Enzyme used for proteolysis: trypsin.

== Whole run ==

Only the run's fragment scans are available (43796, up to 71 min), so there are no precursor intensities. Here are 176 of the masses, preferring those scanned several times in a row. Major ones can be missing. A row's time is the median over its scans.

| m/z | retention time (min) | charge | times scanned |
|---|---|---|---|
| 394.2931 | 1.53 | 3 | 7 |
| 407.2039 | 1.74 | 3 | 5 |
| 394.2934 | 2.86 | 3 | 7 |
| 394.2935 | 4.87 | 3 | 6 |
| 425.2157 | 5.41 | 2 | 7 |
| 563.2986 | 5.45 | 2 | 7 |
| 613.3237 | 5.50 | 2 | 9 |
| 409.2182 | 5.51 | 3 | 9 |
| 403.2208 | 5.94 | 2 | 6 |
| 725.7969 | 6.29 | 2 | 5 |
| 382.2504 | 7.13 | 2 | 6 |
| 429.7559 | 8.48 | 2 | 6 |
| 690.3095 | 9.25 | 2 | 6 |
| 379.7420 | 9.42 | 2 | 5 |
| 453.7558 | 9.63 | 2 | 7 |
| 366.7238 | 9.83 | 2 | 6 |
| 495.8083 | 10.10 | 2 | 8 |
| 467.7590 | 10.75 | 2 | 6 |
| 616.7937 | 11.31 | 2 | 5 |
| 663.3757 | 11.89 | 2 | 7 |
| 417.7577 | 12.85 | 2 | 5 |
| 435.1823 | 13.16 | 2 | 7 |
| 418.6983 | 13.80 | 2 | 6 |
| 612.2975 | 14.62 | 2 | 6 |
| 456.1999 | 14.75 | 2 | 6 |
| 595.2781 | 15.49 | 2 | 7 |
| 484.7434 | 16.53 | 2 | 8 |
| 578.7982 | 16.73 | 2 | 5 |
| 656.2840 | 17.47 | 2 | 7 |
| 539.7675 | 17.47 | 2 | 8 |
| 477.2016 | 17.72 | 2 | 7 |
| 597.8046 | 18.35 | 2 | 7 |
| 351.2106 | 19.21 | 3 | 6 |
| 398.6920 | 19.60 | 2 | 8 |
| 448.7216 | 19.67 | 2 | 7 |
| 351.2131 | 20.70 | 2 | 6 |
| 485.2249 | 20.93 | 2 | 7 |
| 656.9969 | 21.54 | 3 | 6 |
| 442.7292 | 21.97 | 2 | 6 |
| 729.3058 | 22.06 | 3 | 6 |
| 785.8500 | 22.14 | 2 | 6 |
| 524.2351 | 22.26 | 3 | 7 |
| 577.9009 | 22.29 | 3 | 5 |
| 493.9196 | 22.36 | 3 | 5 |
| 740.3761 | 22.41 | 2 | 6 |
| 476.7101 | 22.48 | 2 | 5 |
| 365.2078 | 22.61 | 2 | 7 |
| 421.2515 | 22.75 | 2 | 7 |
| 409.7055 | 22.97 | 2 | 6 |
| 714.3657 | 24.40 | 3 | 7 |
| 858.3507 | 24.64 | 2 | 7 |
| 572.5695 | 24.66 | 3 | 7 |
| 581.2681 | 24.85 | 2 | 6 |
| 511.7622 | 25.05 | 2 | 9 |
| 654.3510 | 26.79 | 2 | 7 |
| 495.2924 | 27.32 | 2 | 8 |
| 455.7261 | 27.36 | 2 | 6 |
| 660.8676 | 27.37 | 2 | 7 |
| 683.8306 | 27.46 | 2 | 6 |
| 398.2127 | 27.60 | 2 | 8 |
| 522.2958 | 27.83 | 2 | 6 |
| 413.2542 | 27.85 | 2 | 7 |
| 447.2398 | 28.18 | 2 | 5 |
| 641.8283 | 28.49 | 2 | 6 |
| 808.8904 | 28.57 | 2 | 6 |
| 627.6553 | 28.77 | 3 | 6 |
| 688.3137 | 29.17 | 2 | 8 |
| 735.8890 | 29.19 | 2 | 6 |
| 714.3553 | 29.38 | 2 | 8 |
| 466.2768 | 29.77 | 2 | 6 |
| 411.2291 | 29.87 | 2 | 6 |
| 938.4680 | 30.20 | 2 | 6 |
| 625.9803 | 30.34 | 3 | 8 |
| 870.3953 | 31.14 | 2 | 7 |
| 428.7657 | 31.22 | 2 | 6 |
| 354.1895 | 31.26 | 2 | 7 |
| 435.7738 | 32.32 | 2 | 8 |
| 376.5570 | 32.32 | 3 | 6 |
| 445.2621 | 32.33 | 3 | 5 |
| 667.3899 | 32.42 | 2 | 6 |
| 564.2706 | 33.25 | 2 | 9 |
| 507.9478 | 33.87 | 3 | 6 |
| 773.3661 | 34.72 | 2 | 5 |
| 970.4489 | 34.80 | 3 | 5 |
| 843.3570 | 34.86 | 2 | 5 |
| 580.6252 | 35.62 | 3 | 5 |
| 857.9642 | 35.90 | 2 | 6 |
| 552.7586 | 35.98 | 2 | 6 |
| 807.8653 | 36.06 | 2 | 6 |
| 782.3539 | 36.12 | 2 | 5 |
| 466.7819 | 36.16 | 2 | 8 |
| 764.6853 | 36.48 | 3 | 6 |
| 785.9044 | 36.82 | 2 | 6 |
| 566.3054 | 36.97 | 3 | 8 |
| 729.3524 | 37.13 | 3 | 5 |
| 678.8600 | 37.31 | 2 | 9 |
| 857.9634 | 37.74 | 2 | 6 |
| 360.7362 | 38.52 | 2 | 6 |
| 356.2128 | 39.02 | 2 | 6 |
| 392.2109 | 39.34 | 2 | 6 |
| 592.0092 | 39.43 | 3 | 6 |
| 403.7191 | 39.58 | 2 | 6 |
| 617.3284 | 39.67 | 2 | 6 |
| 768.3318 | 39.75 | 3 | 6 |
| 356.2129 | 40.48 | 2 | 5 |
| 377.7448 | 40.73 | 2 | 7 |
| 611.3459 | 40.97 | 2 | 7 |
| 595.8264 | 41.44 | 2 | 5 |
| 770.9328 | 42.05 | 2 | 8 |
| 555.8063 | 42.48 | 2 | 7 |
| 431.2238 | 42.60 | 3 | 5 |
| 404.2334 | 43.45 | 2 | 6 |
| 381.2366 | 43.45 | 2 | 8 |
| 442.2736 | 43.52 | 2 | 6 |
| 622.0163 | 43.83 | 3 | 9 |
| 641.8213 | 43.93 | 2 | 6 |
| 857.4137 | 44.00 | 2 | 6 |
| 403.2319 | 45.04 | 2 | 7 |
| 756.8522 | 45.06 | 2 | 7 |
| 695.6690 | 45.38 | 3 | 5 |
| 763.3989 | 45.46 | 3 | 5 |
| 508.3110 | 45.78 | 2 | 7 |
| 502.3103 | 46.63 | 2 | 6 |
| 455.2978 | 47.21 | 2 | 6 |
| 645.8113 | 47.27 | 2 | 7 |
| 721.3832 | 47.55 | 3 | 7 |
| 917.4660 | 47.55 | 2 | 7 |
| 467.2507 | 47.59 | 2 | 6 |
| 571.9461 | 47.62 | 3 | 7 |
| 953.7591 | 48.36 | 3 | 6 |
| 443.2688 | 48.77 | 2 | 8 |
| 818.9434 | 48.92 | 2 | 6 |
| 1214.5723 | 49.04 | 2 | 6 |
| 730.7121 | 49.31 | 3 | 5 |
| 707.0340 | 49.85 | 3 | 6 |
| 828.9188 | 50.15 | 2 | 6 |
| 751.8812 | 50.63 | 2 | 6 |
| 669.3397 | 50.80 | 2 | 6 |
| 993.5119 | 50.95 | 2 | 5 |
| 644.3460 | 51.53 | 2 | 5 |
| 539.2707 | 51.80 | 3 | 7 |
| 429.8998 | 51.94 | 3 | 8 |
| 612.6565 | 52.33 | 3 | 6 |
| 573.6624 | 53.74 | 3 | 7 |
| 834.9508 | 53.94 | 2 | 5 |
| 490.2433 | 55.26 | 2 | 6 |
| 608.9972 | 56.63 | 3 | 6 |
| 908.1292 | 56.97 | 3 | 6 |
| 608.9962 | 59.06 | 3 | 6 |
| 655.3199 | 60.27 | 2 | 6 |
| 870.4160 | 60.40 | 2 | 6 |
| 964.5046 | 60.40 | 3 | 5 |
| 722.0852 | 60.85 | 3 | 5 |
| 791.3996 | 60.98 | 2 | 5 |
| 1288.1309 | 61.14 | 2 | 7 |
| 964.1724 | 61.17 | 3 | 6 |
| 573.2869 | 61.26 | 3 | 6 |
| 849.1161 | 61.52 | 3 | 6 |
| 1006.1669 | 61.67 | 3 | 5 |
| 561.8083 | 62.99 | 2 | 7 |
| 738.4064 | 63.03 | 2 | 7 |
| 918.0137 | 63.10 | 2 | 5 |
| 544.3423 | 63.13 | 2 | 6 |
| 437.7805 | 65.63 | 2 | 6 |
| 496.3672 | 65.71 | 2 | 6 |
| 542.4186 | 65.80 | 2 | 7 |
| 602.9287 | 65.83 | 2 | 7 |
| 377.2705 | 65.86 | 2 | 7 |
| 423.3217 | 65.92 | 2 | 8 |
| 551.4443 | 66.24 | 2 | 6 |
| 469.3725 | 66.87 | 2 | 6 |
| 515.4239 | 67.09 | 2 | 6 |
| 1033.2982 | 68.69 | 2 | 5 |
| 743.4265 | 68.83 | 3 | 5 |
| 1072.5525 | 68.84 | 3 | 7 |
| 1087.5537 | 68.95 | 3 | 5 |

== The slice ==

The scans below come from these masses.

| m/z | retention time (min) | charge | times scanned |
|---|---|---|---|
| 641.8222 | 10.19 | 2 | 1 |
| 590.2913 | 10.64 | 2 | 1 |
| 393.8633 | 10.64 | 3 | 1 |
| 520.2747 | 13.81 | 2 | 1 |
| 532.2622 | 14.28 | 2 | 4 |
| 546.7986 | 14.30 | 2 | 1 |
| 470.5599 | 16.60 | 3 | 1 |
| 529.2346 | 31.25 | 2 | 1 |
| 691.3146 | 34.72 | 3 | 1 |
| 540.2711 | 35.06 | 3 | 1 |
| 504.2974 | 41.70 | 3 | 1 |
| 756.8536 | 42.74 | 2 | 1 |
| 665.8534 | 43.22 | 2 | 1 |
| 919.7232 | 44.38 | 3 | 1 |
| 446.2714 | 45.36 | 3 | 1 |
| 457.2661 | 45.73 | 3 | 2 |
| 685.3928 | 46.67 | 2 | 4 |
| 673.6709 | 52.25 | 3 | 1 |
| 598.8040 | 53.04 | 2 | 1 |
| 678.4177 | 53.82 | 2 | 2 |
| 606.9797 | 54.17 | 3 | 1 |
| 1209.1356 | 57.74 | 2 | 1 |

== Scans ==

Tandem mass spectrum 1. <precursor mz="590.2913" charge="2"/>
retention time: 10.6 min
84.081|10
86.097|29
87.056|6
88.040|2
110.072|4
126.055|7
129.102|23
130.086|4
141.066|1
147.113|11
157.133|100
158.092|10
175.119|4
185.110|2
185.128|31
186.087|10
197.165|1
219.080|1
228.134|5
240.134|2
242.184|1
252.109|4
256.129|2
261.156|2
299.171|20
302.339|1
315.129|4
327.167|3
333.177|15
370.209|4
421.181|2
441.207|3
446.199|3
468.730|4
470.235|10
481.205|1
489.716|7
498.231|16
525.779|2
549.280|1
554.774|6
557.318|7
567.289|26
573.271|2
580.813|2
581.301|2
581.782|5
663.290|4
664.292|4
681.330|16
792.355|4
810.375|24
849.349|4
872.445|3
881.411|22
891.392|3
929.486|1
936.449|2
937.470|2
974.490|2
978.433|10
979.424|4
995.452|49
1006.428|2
What it could be:
  AINAENPHGEK 99%
Assigned peaks: 84.081 (imm(K-NH3)), 86.097 (imm(L/I)), 87.056 (imm(N)), 110.072 (imm(H)), 129.102 (y1-H2O), 130.086 (y1-NH3), 147.113 (y1), 157.133 (a2), 158.092 (internal-NA-CO), 185.128 (b2), 186.087 (internal-NA), 228.134 (internal-IN), 299.171 (b3), 315.129 (internal-NAE), 333.177 (y3), 370.209 (b4), 421.181 (internal-PHGE), 441.207 (y8 2+), 470.235 (y4), 489.716 (y9-NH3 2+), 498.231 (y9 2+), 549.280 (y5-H2O), 554.774 (y10 2+), 567.289 (y5), 581.782 (precursor-NH3 2+), 681.330 (y6), 810.375 (y7), 881.411 (y8), 978.433 (y9-NH3), 995.452 (y9)

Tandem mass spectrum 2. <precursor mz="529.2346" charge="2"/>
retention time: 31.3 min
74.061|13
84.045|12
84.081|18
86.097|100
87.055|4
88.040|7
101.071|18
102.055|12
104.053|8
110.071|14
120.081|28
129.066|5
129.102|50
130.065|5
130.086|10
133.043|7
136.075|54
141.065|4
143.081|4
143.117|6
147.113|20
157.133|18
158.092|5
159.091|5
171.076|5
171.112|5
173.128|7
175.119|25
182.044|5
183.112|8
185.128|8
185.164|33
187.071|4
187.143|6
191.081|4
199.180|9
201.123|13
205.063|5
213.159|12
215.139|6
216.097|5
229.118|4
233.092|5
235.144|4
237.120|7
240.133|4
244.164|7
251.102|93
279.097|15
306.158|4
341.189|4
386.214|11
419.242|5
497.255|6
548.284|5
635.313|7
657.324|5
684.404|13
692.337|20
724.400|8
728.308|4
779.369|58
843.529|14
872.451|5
What it could be:
  DYSGSEIMR 99%
Assigned peaks: 84.045 (imm(E-H2O)), 86.097 (imm(L/I)), 88.040 (a1), 102.055 (imm(E)), 104.053 (imm(M)), 136.075 (imm(Y)), 158.092 (y1-NH3), 175.119 (y1), 251.102 (a2), 279.097 (b2), 306.158 (y2), 419.242 (y3), 548.284 (y4), 635.313 (y5), 692.337 (y6), 779.369 (y7)

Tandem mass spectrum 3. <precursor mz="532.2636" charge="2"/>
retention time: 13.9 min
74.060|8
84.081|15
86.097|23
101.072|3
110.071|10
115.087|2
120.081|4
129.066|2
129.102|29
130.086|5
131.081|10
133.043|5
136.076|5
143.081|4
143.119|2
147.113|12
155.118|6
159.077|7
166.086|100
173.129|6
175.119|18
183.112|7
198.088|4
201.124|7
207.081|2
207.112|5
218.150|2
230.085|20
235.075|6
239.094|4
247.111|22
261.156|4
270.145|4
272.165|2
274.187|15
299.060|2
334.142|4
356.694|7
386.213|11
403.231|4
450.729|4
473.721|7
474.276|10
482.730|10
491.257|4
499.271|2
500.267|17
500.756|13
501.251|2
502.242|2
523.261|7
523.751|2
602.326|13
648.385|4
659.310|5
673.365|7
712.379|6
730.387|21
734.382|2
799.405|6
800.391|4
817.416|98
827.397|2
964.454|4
What it could be:
  VM[+15.9949]SGAQAEVR 99%
Assigned peaks: 101.072 (imm(Q)), 129.066 (internal-GA), 175.119 (y1), 183.112 (b2-CH4SO), 207.081 (internal-M[+15.9949]S-CO), 235.075 (internal-M[+15.9949]S), 247.111 (b2), 270.145 (b3-CH4SO), 274.187 (y2), 334.142 (b3), 356.694 (y7-H2O 2+), 403.231 (y3), 450.729 (y9-CH4SO 2+), 473.721 (y9-H2O 2+), 482.730 (y9 2+), 500.267 (precursor-CH4SO 2+), 523.261 (precursor-H2O 2+), 523.751 (precursor-NH3 2+), 602.326 (y5), 673.365 (y6), 712.379 (y7-H2O), 730.387 (y7), 799.405 (y8-H2O), 800.391 (y8-NH3), 817.416 (y8), 964.454 (y9)

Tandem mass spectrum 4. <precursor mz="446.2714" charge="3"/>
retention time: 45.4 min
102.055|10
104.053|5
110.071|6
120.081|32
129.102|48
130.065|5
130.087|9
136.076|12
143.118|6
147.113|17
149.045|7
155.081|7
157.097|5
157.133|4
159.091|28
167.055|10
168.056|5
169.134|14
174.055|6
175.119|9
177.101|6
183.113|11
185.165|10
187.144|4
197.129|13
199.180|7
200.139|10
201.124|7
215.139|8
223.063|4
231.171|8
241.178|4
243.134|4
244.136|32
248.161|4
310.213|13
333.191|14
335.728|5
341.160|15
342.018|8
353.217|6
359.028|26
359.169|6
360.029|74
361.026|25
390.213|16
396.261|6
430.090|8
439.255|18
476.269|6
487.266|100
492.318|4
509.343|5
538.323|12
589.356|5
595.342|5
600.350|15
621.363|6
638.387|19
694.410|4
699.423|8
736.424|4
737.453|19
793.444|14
What it could be:
  AKPVLEVLPGWK 99%
Assigned peaks: 102.055 (imm(E)), 129.102 (y1-H2O), 130.087 (y1-NH3), 147.113 (y1), 159.091 (imm(W)), 183.113 (b2-NH3), 200.139 (b2), 244.136 (y4 2+), 310.213 (internal-PVL), 333.191 (y2), 341.160 (internal-PGW), 390.213 (y3), 396.261 (b4), 439.255 (internal-PVLE), 487.266 (y4), 492.318 (b5-NH3), 509.343 (b5), 538.323 (internal-PVLEV), 600.350 (y5), 621.363 (b6-NH3), 638.387 (b6), 699.423 (y6), 737.453 (b7)
Probable second peptide in the scan: VGFLLDTK [z=2] - 157.097 (b2), 248.161 (y2), 476.269 (y4), 589.356 (y5), 736.424 (y6), 793.444 (y7)

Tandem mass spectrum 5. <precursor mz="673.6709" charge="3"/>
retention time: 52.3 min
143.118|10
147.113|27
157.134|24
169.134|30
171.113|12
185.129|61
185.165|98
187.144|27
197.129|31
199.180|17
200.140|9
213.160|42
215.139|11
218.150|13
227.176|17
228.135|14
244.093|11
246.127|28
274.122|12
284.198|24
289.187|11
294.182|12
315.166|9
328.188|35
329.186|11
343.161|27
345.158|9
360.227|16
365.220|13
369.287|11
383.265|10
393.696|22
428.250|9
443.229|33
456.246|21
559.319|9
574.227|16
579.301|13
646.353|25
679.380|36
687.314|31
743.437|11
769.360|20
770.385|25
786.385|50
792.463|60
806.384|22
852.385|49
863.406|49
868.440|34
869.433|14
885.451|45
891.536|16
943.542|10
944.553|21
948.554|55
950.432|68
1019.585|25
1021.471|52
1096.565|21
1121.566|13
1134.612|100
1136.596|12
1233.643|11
What it could be:
  C[+57.0215]IANDIVVIASGC[+57.0215]SAQAAAK 99%
Assigned peaks: 147.113 (y1), 200.140 (y2-H2O), 218.150 (y2), 246.127 (a2), 274.122 (b2), 284.198 (internal-VIA), 289.187 (y3), 315.166 (y7-NH3 2+), 328.188 (internal-DIV), 343.161 (internal-NDI), 345.158 (b3), 360.227 (y4), 383.265 (internal-VVIA), 559.319 (y6), 574.227 (b5), 646.353 (y7), 687.314 (b6), 769.360 (b7-NH3), 786.385 (b7), 806.384 (y8), 863.406 (y9), 885.451 (b8), 950.432 (y10), 1021.471 (y11)

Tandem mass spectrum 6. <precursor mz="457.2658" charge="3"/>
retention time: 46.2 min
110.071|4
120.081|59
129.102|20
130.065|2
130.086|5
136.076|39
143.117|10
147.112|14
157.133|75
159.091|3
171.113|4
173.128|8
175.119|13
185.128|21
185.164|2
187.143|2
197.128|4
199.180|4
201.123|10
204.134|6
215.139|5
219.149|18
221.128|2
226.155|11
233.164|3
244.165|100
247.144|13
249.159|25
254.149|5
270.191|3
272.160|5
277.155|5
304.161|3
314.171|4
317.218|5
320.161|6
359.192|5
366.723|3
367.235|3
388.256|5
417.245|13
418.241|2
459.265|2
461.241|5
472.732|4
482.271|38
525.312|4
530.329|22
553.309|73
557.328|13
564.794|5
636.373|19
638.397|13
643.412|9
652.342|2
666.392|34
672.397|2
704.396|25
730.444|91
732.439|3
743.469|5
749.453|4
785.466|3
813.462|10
What it could be:
  RIPDAIFVVDPK 99%
Assigned peaks: 120.081 (imm(F)), 129.102 (y1-H2O), 130.086 (y1-NH3), 147.112 (y1), 157.133 (internal-AI-CO), 175.119 (b3-H2O 2+), 185.128 (internal-AI), 219.149 (internal-FV-CO), 226.155 (y2-H2O), 244.165 (y2), 247.144 (internal-FV), 270.191 (b2), 277.155 (b5 2+), 314.171 (internal-VVD), 359.192 (y3), 461.241 (internal-FVVD), 482.271 (b4), 525.312 (a5), 553.309 (b5), 557.328 (y5), 638.397 (a6), 666.392 (b6), 704.396 (y6), 785.466 (a7), 813.462 (b7)

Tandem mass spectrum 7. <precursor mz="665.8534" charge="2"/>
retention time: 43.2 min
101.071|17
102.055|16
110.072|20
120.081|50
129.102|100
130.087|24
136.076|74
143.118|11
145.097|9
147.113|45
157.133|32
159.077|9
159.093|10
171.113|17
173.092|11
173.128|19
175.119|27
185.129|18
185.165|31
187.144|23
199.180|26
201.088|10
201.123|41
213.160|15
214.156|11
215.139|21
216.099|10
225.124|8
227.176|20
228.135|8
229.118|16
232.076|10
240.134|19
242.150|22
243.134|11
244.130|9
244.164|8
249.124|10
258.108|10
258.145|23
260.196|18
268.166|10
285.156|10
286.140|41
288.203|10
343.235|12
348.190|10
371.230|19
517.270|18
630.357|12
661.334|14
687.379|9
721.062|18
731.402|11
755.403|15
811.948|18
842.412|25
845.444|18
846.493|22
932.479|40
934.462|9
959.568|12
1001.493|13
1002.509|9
What it could be:
  LGDISNTIGDVAR 99%
Assigned peaks: 143.118 (a2), 171.113 (b2), 175.119 (y1), 258.145 (a3), 286.140 (b3), 517.270 (y5), 630.357 (y6), 731.402 (y7), 845.444 (y8), 932.479 (y9)

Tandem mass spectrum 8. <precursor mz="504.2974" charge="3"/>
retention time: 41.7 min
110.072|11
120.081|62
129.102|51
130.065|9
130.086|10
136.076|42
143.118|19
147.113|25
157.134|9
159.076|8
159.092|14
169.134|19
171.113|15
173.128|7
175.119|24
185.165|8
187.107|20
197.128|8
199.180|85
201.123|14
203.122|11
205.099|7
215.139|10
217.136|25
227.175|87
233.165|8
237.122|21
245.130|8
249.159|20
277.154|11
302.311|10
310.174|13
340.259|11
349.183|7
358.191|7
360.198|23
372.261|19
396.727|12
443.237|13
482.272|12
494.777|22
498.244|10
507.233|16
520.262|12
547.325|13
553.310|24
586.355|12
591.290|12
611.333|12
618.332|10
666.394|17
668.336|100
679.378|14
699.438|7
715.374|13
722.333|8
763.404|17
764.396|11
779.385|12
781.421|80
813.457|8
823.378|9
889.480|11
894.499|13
What it could be: unknown

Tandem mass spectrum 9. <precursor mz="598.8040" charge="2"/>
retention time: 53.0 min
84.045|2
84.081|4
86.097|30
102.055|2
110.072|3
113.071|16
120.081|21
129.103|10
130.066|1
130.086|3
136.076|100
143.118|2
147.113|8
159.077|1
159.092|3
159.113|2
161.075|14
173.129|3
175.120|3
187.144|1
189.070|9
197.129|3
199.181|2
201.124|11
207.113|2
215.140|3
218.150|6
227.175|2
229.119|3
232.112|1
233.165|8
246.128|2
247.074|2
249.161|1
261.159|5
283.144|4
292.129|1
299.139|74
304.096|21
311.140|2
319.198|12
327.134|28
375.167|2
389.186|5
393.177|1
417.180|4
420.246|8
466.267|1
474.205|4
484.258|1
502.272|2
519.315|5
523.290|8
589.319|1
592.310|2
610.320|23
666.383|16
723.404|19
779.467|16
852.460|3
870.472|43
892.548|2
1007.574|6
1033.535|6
What it could be:
  YYFLSGFTAK 99%
Assigned peaks: 84.081 (imm(K-NH3)), 86.097 (imm(L/I)), 120.081 (imm(F)), 129.103 (y1-H2O), 130.086 (y1-NH3), 136.076 (imm(Y)), 147.113 (y1), 201.124 (y2-NH3), 218.150 (y2), 233.165 (internal-FL-CO), 261.159 (internal-FL), 283.144 (internal-YF-CO), 292.129 (internal-SGF), 299.139 (a2), 311.140 (internal-YF), 319.198 (y3), 327.134 (b2), 393.177 (internal-SGFT), 466.267 (y4), 474.205 (b3), 523.290 (y5), 592.310 (y6-H2O), 610.320 (y6), 723.404 (y7), 852.460 (y8-H2O), 870.472 (y8), 1033.535 (y9)

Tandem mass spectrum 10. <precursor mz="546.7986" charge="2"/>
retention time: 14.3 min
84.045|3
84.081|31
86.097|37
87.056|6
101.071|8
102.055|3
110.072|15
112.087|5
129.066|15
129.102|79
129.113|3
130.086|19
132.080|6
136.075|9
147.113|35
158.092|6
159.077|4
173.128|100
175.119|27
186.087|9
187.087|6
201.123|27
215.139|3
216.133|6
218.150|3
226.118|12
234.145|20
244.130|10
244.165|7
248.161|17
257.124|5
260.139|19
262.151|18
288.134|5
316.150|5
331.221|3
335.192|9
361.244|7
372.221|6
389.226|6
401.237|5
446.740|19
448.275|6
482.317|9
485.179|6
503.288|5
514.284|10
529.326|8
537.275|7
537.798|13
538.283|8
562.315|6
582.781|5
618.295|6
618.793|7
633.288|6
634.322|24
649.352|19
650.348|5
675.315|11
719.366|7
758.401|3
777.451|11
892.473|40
What it could be:
  SIDKSNLTSK 99%
Assigned peaks: 84.081 (imm(K-NH3)), 86.097 (imm(L/I)), 87.056 (imm(N)), 129.102 (y1-H2O), 130.086 (y1-NH3), 147.113 (y1), 173.128 (a2), 201.123 (b2), 215.139 (internal-LT), 216.133 (y2-H2O), 234.145 (y2), 244.130 (internal-DK), 316.150 (b3), 335.192 (y3), 389.226 (y7 2+), 446.740 (y8 2+), 448.275 (y4), 503.288 (y9 2+), 537.798 (precursor-H2O 2+), 538.283 (precursor-NH3 2+), 562.315 (y5), 649.352 (y6), 758.401 (b7), 777.451 (y7), 892.473 (y8)

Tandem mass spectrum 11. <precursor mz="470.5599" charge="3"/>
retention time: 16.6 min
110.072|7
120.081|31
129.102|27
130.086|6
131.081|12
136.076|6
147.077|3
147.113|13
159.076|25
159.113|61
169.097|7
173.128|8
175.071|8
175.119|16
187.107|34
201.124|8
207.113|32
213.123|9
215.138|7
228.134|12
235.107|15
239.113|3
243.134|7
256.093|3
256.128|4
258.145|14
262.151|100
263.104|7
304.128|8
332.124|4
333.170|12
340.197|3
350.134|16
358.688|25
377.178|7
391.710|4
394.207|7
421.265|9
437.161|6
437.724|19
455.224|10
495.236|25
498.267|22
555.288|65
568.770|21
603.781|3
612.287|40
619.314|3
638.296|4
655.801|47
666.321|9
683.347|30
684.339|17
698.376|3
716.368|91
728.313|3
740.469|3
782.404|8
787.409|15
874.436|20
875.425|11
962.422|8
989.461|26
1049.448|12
What it could be:
  VSSFDSAPNKDSR 99%
Assigned peaks: 120.081 (imm(F)), 147.077 (internal-SS-CO), 159.113 (a2), 169.097 (b2-H2O), 175.071 (internal-SS), 175.119 (y1), 187.107 (b2), 207.113 (internal-SF-CO), 235.107 (internal-SF), 256.128 (b3-H2O), 262.151 (y2), 263.104 (internal-FD), 332.124 (internal-SFD-H2O), 340.197 (internal-PNK), 350.134 (internal-SFD), 358.688 (y6 2+), 377.178 (y3), 394.207 (y7 2+), 437.724 (y8 2+), 455.224 (internal-PNKD), 495.236 (y9 2+), 568.770 (y10 2+), 612.287 (y11 2+), 619.314 (y5), 655.801 (y12 2+), 716.368 (y6), 787.409 (y7), 874.436 (y8), 989.461 (y9)
Probable second peptide in the scan: SAVQGPPER [z=2] - 159.076 (b2), 258.145 (b3), 498.267 (y4), 555.288 (y5), 683.347 (y6)

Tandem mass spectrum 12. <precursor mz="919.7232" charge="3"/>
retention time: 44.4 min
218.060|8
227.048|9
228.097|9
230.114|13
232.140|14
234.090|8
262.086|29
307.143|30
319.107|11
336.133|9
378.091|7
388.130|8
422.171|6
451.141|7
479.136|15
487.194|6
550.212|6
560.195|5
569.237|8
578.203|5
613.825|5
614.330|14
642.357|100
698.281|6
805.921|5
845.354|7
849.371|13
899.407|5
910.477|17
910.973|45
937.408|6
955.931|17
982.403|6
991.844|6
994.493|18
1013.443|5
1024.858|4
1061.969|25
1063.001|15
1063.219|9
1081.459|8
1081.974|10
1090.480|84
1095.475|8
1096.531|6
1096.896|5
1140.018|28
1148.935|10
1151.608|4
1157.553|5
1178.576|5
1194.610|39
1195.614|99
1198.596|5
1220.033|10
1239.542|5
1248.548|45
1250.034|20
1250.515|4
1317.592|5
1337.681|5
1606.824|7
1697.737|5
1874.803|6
What it could be:
  TC[+57.0215]GC[+57.0215]VGPDNVPREFGEHFEFDC[+57.0215]K 99%
Assigned peaks: 218.060 (internal-C[+57.0215]G), 234.090 (a2), 262.086 (b2), 307.143 (y2), 319.107 (b3), 378.091 (internal-C[+57.0215]GC[+57.0215]), 422.171 (y3), 451.141 (a4), 479.136 (b4), 550.212 (a5), 560.195 (b5-H2O), 569.237 (y4), 578.203 (b5), 698.281 (y5), 845.354 (y6), 849.371 (y13 2+), 955.931 (y15 2+), 982.403 (y7), 1013.443 (y16 2+), 1061.969 (y17 2+), 1081.974 (y18-NH3 2+), 1090.480 (y18 2+), 1140.018 (y19 2+), 1220.033 (y20 2+), 1239.542 (y21-H2O 2+), 1248.548 (y21 2+), 1697.737 (y13)

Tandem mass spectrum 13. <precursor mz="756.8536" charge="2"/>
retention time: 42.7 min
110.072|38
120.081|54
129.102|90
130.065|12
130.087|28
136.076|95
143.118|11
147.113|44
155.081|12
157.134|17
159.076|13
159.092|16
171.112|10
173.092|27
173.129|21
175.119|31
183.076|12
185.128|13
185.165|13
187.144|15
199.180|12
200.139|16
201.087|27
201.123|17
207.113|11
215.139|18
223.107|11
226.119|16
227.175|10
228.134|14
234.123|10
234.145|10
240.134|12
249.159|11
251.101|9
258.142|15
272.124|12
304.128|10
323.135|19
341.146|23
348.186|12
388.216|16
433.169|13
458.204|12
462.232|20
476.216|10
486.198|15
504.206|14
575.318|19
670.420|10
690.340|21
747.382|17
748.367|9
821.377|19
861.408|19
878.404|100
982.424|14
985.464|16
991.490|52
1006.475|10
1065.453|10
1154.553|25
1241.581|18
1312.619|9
What it could be:
  EAASYLGMDLNNSK 99%
Assigned peaks: 129.102 (y1-H2O), 130.087 (y1-NH3), 136.076 (imm(Y)), 143.118 (internal-LG-CO), 147.113 (y1), 159.076 (internal-AS), 171.112 (internal-LG), 173.092 (a2), 183.076 (b2-H2O), 200.139 (internal-LN-CO), 201.087 (b2), 223.107 (internal-SY-CO), 228.134 (internal-LN), 234.145 (y2), 251.101 (internal-SY), 272.124 (b3), 341.146 (b4-H2O), 348.186 (y3), 462.232 (y4), 504.206 (b5-H2O), 575.318 (y5), 690.340 (y6), 821.377 (y7), 878.404 (y8), 991.490 (y9), 1154.553 (y10), 1241.581 (y11), 1312.619 (y12)

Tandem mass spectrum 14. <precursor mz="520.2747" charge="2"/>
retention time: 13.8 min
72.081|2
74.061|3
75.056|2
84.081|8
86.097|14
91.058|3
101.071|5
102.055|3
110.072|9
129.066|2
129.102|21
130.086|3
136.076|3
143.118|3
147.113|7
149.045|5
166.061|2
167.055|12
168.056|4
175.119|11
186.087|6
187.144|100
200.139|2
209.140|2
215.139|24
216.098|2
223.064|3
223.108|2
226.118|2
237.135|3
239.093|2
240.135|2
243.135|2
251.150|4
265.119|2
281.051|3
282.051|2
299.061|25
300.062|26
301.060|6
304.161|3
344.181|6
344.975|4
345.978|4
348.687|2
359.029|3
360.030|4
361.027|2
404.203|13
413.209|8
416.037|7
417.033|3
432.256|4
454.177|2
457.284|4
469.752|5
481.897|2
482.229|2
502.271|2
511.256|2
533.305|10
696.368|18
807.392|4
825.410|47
What it could be:
  TIEYTKER 99%
Assigned peaks: 74.061 (a1), 84.081 (imm(K-NH3)), 86.097 (imm(L/I)), 102.055 (imm(E)), 136.076 (imm(Y)), 175.119 (y1), 187.144 (a2), 215.139 (b2), 243.135 (internal-IE), 265.119 (internal-YT), 304.161 (y2), 344.181 (b3), 348.687 (y5 2+), 404.203 (y6-H2O 2+), 413.209 (y6 2+), 432.256 (y3), 469.752 (y7 2+), 533.305 (y4), 696.368 (y5), 807.392 (y6-H2O), 825.410 (y6)

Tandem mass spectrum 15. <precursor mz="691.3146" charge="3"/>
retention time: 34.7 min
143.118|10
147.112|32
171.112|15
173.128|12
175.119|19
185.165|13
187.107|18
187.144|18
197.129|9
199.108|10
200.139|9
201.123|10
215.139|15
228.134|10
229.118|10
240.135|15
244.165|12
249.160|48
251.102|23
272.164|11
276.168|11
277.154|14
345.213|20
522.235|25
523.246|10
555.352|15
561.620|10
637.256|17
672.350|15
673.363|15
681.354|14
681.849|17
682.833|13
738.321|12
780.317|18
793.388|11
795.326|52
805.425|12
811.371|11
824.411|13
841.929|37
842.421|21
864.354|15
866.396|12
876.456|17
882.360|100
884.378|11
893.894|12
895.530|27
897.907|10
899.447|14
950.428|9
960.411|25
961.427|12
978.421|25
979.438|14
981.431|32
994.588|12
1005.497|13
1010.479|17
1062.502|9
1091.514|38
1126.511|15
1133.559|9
What it could be:
  FKDMEEPTLVSGTDGC[+57.0215]GTK 99%
Assigned peaks: 147.112 (y1), 276.168 (b2), 522.235 (b4), 637.256 (y6), 780.317 (b6), 795.326 (y8), 864.354 (y9-H2O), 882.360 (y9), 884.378 (b16 2+), 950.428 (a8), 960.411 (b8-H2O), 978.421 (b8), 981.431 (y10), 1091.514 (b9)

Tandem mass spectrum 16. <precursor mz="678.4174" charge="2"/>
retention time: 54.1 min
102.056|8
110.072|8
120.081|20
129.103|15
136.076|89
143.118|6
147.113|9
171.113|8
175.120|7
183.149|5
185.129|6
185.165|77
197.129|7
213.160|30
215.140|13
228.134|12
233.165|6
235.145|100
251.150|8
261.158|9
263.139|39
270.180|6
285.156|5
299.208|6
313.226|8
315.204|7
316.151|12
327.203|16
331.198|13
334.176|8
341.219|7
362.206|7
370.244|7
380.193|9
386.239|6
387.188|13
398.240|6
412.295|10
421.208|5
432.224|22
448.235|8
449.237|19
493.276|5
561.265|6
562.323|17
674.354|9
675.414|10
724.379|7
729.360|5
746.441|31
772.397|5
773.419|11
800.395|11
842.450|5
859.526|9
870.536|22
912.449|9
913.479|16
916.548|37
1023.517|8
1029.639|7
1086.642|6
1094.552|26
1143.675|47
What it could be:
  VLGGLGIAILSTNK 99%
Assigned peaks: 129.103 (y1-H2O), 147.113 (y1), 185.165 (a2), 213.160 (b2), 228.134 (internal-LGG), 261.158 (y2), 270.180 (b3), 285.156 (internal-GGLG), 299.208 (a4), 327.203 (b4), 341.219 (internal-LGGL), 362.206 (y3), 449.237 (y4), 562.323 (y5), 675.414 (y6), 746.441 (y7), 859.526 (y8), 916.548 (y9), 1029.639 (y10), 1086.642 (y11), 1143.675 (y12)
Probable second peptide in the scan: YVASYVLEHLY [z=2] - 263.139 (b2), 334.176 (b3), 421.208 (b4), 432.224 (y3), 561.265 (y4), 674.354 (y5), 773.419 (y6), 1023.517 (y8), 1094.552 (y9)

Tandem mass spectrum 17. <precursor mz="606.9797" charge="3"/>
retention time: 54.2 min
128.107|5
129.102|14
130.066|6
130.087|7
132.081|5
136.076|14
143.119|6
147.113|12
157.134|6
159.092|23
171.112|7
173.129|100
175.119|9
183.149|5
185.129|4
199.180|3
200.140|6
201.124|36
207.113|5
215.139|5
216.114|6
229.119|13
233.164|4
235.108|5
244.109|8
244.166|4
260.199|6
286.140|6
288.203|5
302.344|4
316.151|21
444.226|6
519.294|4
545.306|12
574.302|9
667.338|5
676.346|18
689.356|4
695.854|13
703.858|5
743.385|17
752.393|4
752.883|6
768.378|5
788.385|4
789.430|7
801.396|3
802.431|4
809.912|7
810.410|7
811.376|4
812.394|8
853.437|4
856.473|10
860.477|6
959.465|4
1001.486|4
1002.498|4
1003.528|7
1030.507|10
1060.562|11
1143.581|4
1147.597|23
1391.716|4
What it could be:
  SIDLGWSGFISHQMLK 99%
Assigned peaks: 129.102 (y1-H2O), 130.087 (y1-NH3), 143.119 (internal-LG-CO), 147.113 (y1), 159.092 (imm(W)), 171.112 (internal-LG), 173.129 (a2), 201.124 (b2), 216.114 (internal-GW-CO), 229.119 (internal-ID), 244.109 (internal-GW), 260.199 (y2), 286.140 (internal-DLG), 316.151 (b3), 444.226 (internal-LGWS), 519.294 (y4), 574.302 (y10 2+), 667.338 (y11 2+), 695.854 (y12 2+), 743.385 (y6), 752.393 (y13 2+), 801.396 (y14-NH3 2+), 809.912 (y14 2+), 810.410 (y14 2+ iso1), 856.473 (y7), 1003.528 (y8), 1060.562 (y9), 1147.597 (y10)

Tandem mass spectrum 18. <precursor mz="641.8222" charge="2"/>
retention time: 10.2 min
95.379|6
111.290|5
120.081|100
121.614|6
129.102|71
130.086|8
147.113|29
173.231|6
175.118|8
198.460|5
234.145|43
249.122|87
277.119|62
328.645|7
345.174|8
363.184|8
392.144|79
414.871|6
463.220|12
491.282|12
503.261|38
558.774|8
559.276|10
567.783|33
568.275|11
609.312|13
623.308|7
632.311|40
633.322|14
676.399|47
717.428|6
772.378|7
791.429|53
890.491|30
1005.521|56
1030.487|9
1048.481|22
What it could be:
  FEDVDGKKESK as its M+1 isotope 99%
Assigned peaks: 120.081 (imm(F)), 129.102 (y1-H2O), 130.086 (y1-NH3), 147.113 (y1), 234.145 (y2), 249.122 (a2), 277.119 (b2), 345.174 (y3-H2O), 363.184 (y3), 392.144 (b3), 491.282 (y4), 503.261 (y9 2+), 558.774 (y10-H2O 2+), 559.276 (y10-NH3 2+), 567.783 (y10 2+), 568.275 (b10 2+), 632.311 (precursor-H2O 2+), 676.399 (y6), 791.429 (y7), 890.491 (y8), 1005.521 (y9), 1030.487 (b9-H2O), 1048.481 (b9)

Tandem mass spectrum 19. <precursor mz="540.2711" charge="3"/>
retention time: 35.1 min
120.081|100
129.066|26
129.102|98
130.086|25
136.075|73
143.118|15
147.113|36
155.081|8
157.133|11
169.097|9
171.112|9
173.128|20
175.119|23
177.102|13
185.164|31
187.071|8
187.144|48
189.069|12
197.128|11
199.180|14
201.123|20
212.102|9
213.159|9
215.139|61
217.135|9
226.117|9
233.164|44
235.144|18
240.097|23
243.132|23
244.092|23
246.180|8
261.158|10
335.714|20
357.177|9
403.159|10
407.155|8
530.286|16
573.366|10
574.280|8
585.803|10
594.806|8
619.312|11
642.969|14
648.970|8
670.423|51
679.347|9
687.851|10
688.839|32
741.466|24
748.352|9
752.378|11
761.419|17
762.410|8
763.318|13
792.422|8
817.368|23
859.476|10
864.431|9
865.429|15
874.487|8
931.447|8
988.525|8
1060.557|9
What it could be: no reliable match

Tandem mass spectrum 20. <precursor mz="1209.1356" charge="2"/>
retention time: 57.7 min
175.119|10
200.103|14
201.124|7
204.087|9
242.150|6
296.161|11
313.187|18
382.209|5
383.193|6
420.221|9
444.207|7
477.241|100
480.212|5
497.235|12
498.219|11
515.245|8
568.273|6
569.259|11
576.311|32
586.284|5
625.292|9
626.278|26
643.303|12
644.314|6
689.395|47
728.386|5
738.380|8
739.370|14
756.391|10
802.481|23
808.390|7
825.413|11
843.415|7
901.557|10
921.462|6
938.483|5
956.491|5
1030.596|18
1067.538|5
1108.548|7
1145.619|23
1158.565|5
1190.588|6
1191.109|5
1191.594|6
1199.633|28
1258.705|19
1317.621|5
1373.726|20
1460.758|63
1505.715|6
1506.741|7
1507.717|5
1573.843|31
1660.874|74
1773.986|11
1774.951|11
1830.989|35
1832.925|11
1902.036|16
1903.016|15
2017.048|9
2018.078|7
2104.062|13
What it could be:
  QALSDAGLSLSDIDEVILVGGSTR as its M+1 isotope 99%
Assigned peaks: 175.119 (y1), 200.103 (b2), 201.124 (internal-LS), 242.150 (internal-AGL), 296.161 (b3-NH3), 313.187 (b3), 382.209 (b4-H2O), 383.193 (b4-NH3), 420.221 (y4), 477.241 (y5), 497.235 (b5-H2O), 498.219 (b5-NH3), 515.245 (b5), 568.273 (b6-H2O), 569.259 (b6-NH3), 576.311 (y6), 586.284 (b6), 625.292 (b7-H2O), 626.278 (b7-NH3), 643.303 (b7), 689.395 (y7), 738.380 (b8-H2O), 739.370 (b8-NH3), 756.391 (b8), 802.481 (y8), 825.413 (b9-H2O), 843.415 (b9), 901.557 (y9), 1030.596 (y10), 1145.619 (y11), 1158.565 (b12), 1199.633 (precursor-H2O 2+), 1258.705 (y12), 1373.726 (y13), 1460.758 (y14), 1573.843 (y15), 1660.874 (y16), 1830.989 (y18), 1902.036 (y19), 2017.048 (y20), 2104.062 (y21)

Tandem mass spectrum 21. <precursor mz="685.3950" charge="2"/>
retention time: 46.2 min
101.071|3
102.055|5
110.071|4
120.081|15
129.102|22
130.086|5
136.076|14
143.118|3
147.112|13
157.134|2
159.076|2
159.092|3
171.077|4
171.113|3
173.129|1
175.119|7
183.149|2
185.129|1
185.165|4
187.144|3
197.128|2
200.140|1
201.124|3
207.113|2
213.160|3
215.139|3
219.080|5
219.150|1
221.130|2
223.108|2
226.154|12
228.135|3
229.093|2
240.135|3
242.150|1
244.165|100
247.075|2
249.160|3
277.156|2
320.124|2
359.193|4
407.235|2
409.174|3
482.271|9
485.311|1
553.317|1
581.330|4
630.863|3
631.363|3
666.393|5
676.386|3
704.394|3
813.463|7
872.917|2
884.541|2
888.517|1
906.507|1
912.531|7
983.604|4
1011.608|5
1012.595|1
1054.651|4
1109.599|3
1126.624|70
Same neutral mass as scan 6, at another charge and at about the same time. Shared peaks include that scan's b4, b6, b7, y1, y2, y3 and y6.
What it could be:
  RIPDAIFVVDPK 99%
Assigned peaks: 120.081 (imm(F)), 129.102 (y1-H2O), 130.086 (y1-NH3), 147.112 (y1), 157.134 (internal-AI-CO), 185.129 (internal-AI), 226.154 (y2-H2O), 244.165 (y2), 359.193 (y3), 407.235 (b7 2+), 482.271 (b4), 666.393 (b6), 676.386 (precursor-H2O 2+), 704.394 (y6), 813.463 (b7), 884.541 (a8), 888.517 (y8), 912.531 (b8), 983.604 (a9), 1011.608 (b9), 1109.599 (b10-NH3), 1126.624 (b10)

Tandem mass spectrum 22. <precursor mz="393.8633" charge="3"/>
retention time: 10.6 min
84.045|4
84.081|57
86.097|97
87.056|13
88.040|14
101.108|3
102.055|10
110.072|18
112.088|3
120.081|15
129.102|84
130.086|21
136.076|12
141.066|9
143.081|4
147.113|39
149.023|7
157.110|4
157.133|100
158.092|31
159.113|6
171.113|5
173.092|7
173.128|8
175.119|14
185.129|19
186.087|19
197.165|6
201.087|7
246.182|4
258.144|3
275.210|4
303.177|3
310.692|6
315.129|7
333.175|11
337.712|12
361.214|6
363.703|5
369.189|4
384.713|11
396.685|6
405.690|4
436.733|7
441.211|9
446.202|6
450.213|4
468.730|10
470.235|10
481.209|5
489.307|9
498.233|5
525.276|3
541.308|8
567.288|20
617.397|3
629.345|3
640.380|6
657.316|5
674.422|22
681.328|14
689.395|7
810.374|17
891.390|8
Same neutral mass as scan 1, at another charge and at about the same time. The peaks in common include scan 1's y1, y3, y4, y5, y6, y7, y8 2+ and y9 2+.
What it could be:
  AINAENPHGEK 99%
Assigned peaks: 84.045 (imm(E-H2O)), 84.081 (imm(K-NH3)), 86.097 (imm(L/I)), 87.056 (imm(N)), 101.108 (imm(K)), 102.055 (imm(E)), 110.072 (imm(H)), 129.102 (y1-H2O), 130.086 (y1-NH3), 147.113 (y1), 157.133 (a2), 158.092 (internal-NA-CO), 173.092 (internal-AE-CO), 185.129 (b2), 186.087 (internal-NA), 201.087 (internal-AE), 258.144 (y2-H2O), 315.129 (internal-NAE), 333.175 (y3), 396.685 (y7-H2O 2+), 405.690 (y7 2+), 441.211 (y8 2+), 470.235 (y4), 498.233 (y9 2+), 567.288 (y5), 681.328 (y6), 810.374 (y7)

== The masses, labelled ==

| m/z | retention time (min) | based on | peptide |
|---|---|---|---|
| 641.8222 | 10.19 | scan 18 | FEDVDGKKESK as its M+1 isotope |
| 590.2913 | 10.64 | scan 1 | AINAENPHGEK |
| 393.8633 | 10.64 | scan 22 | AINAENPHGEK |
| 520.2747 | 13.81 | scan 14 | TIEYTKER |
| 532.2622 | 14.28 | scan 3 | VM[+15.9949]SGAQAEVR |
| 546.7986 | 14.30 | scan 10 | SIDKSNLTSK |
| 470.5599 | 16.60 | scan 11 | VSSFDSAPNKDSR |
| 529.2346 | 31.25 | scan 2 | DYSGSEIMR |
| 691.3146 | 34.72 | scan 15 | FKDMEEPTLVSGTDGC[+57.0215]GTK |
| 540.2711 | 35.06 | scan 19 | no label |
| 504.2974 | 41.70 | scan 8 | no label |
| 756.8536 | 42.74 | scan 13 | EAASYLGMDLNNSK |
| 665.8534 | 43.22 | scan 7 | LGDISNTIGDVAR |
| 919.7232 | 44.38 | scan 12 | TC[+57.0215]GC[+57.0215]VGPDNVPREFGEHFEFDC[+57.0215]K |
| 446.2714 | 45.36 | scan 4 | AKPVLEVLPGWK |
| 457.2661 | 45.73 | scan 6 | RIPDAIFVVDPK |
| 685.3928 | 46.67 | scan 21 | RIPDAIFVVDPK |
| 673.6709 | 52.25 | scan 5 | C[+57.0215]IANDIVVIASGC[+57.0215]SAQAAAK |
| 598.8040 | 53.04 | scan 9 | YYFLSGFTAK |
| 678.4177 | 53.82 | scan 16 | VLGGLGIAILSTNK |
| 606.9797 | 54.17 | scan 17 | SIDLGWSGFISHQMLK |
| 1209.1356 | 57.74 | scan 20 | QALSDAGLSLSDIDEVILVGGSTR as its M+1 isotope |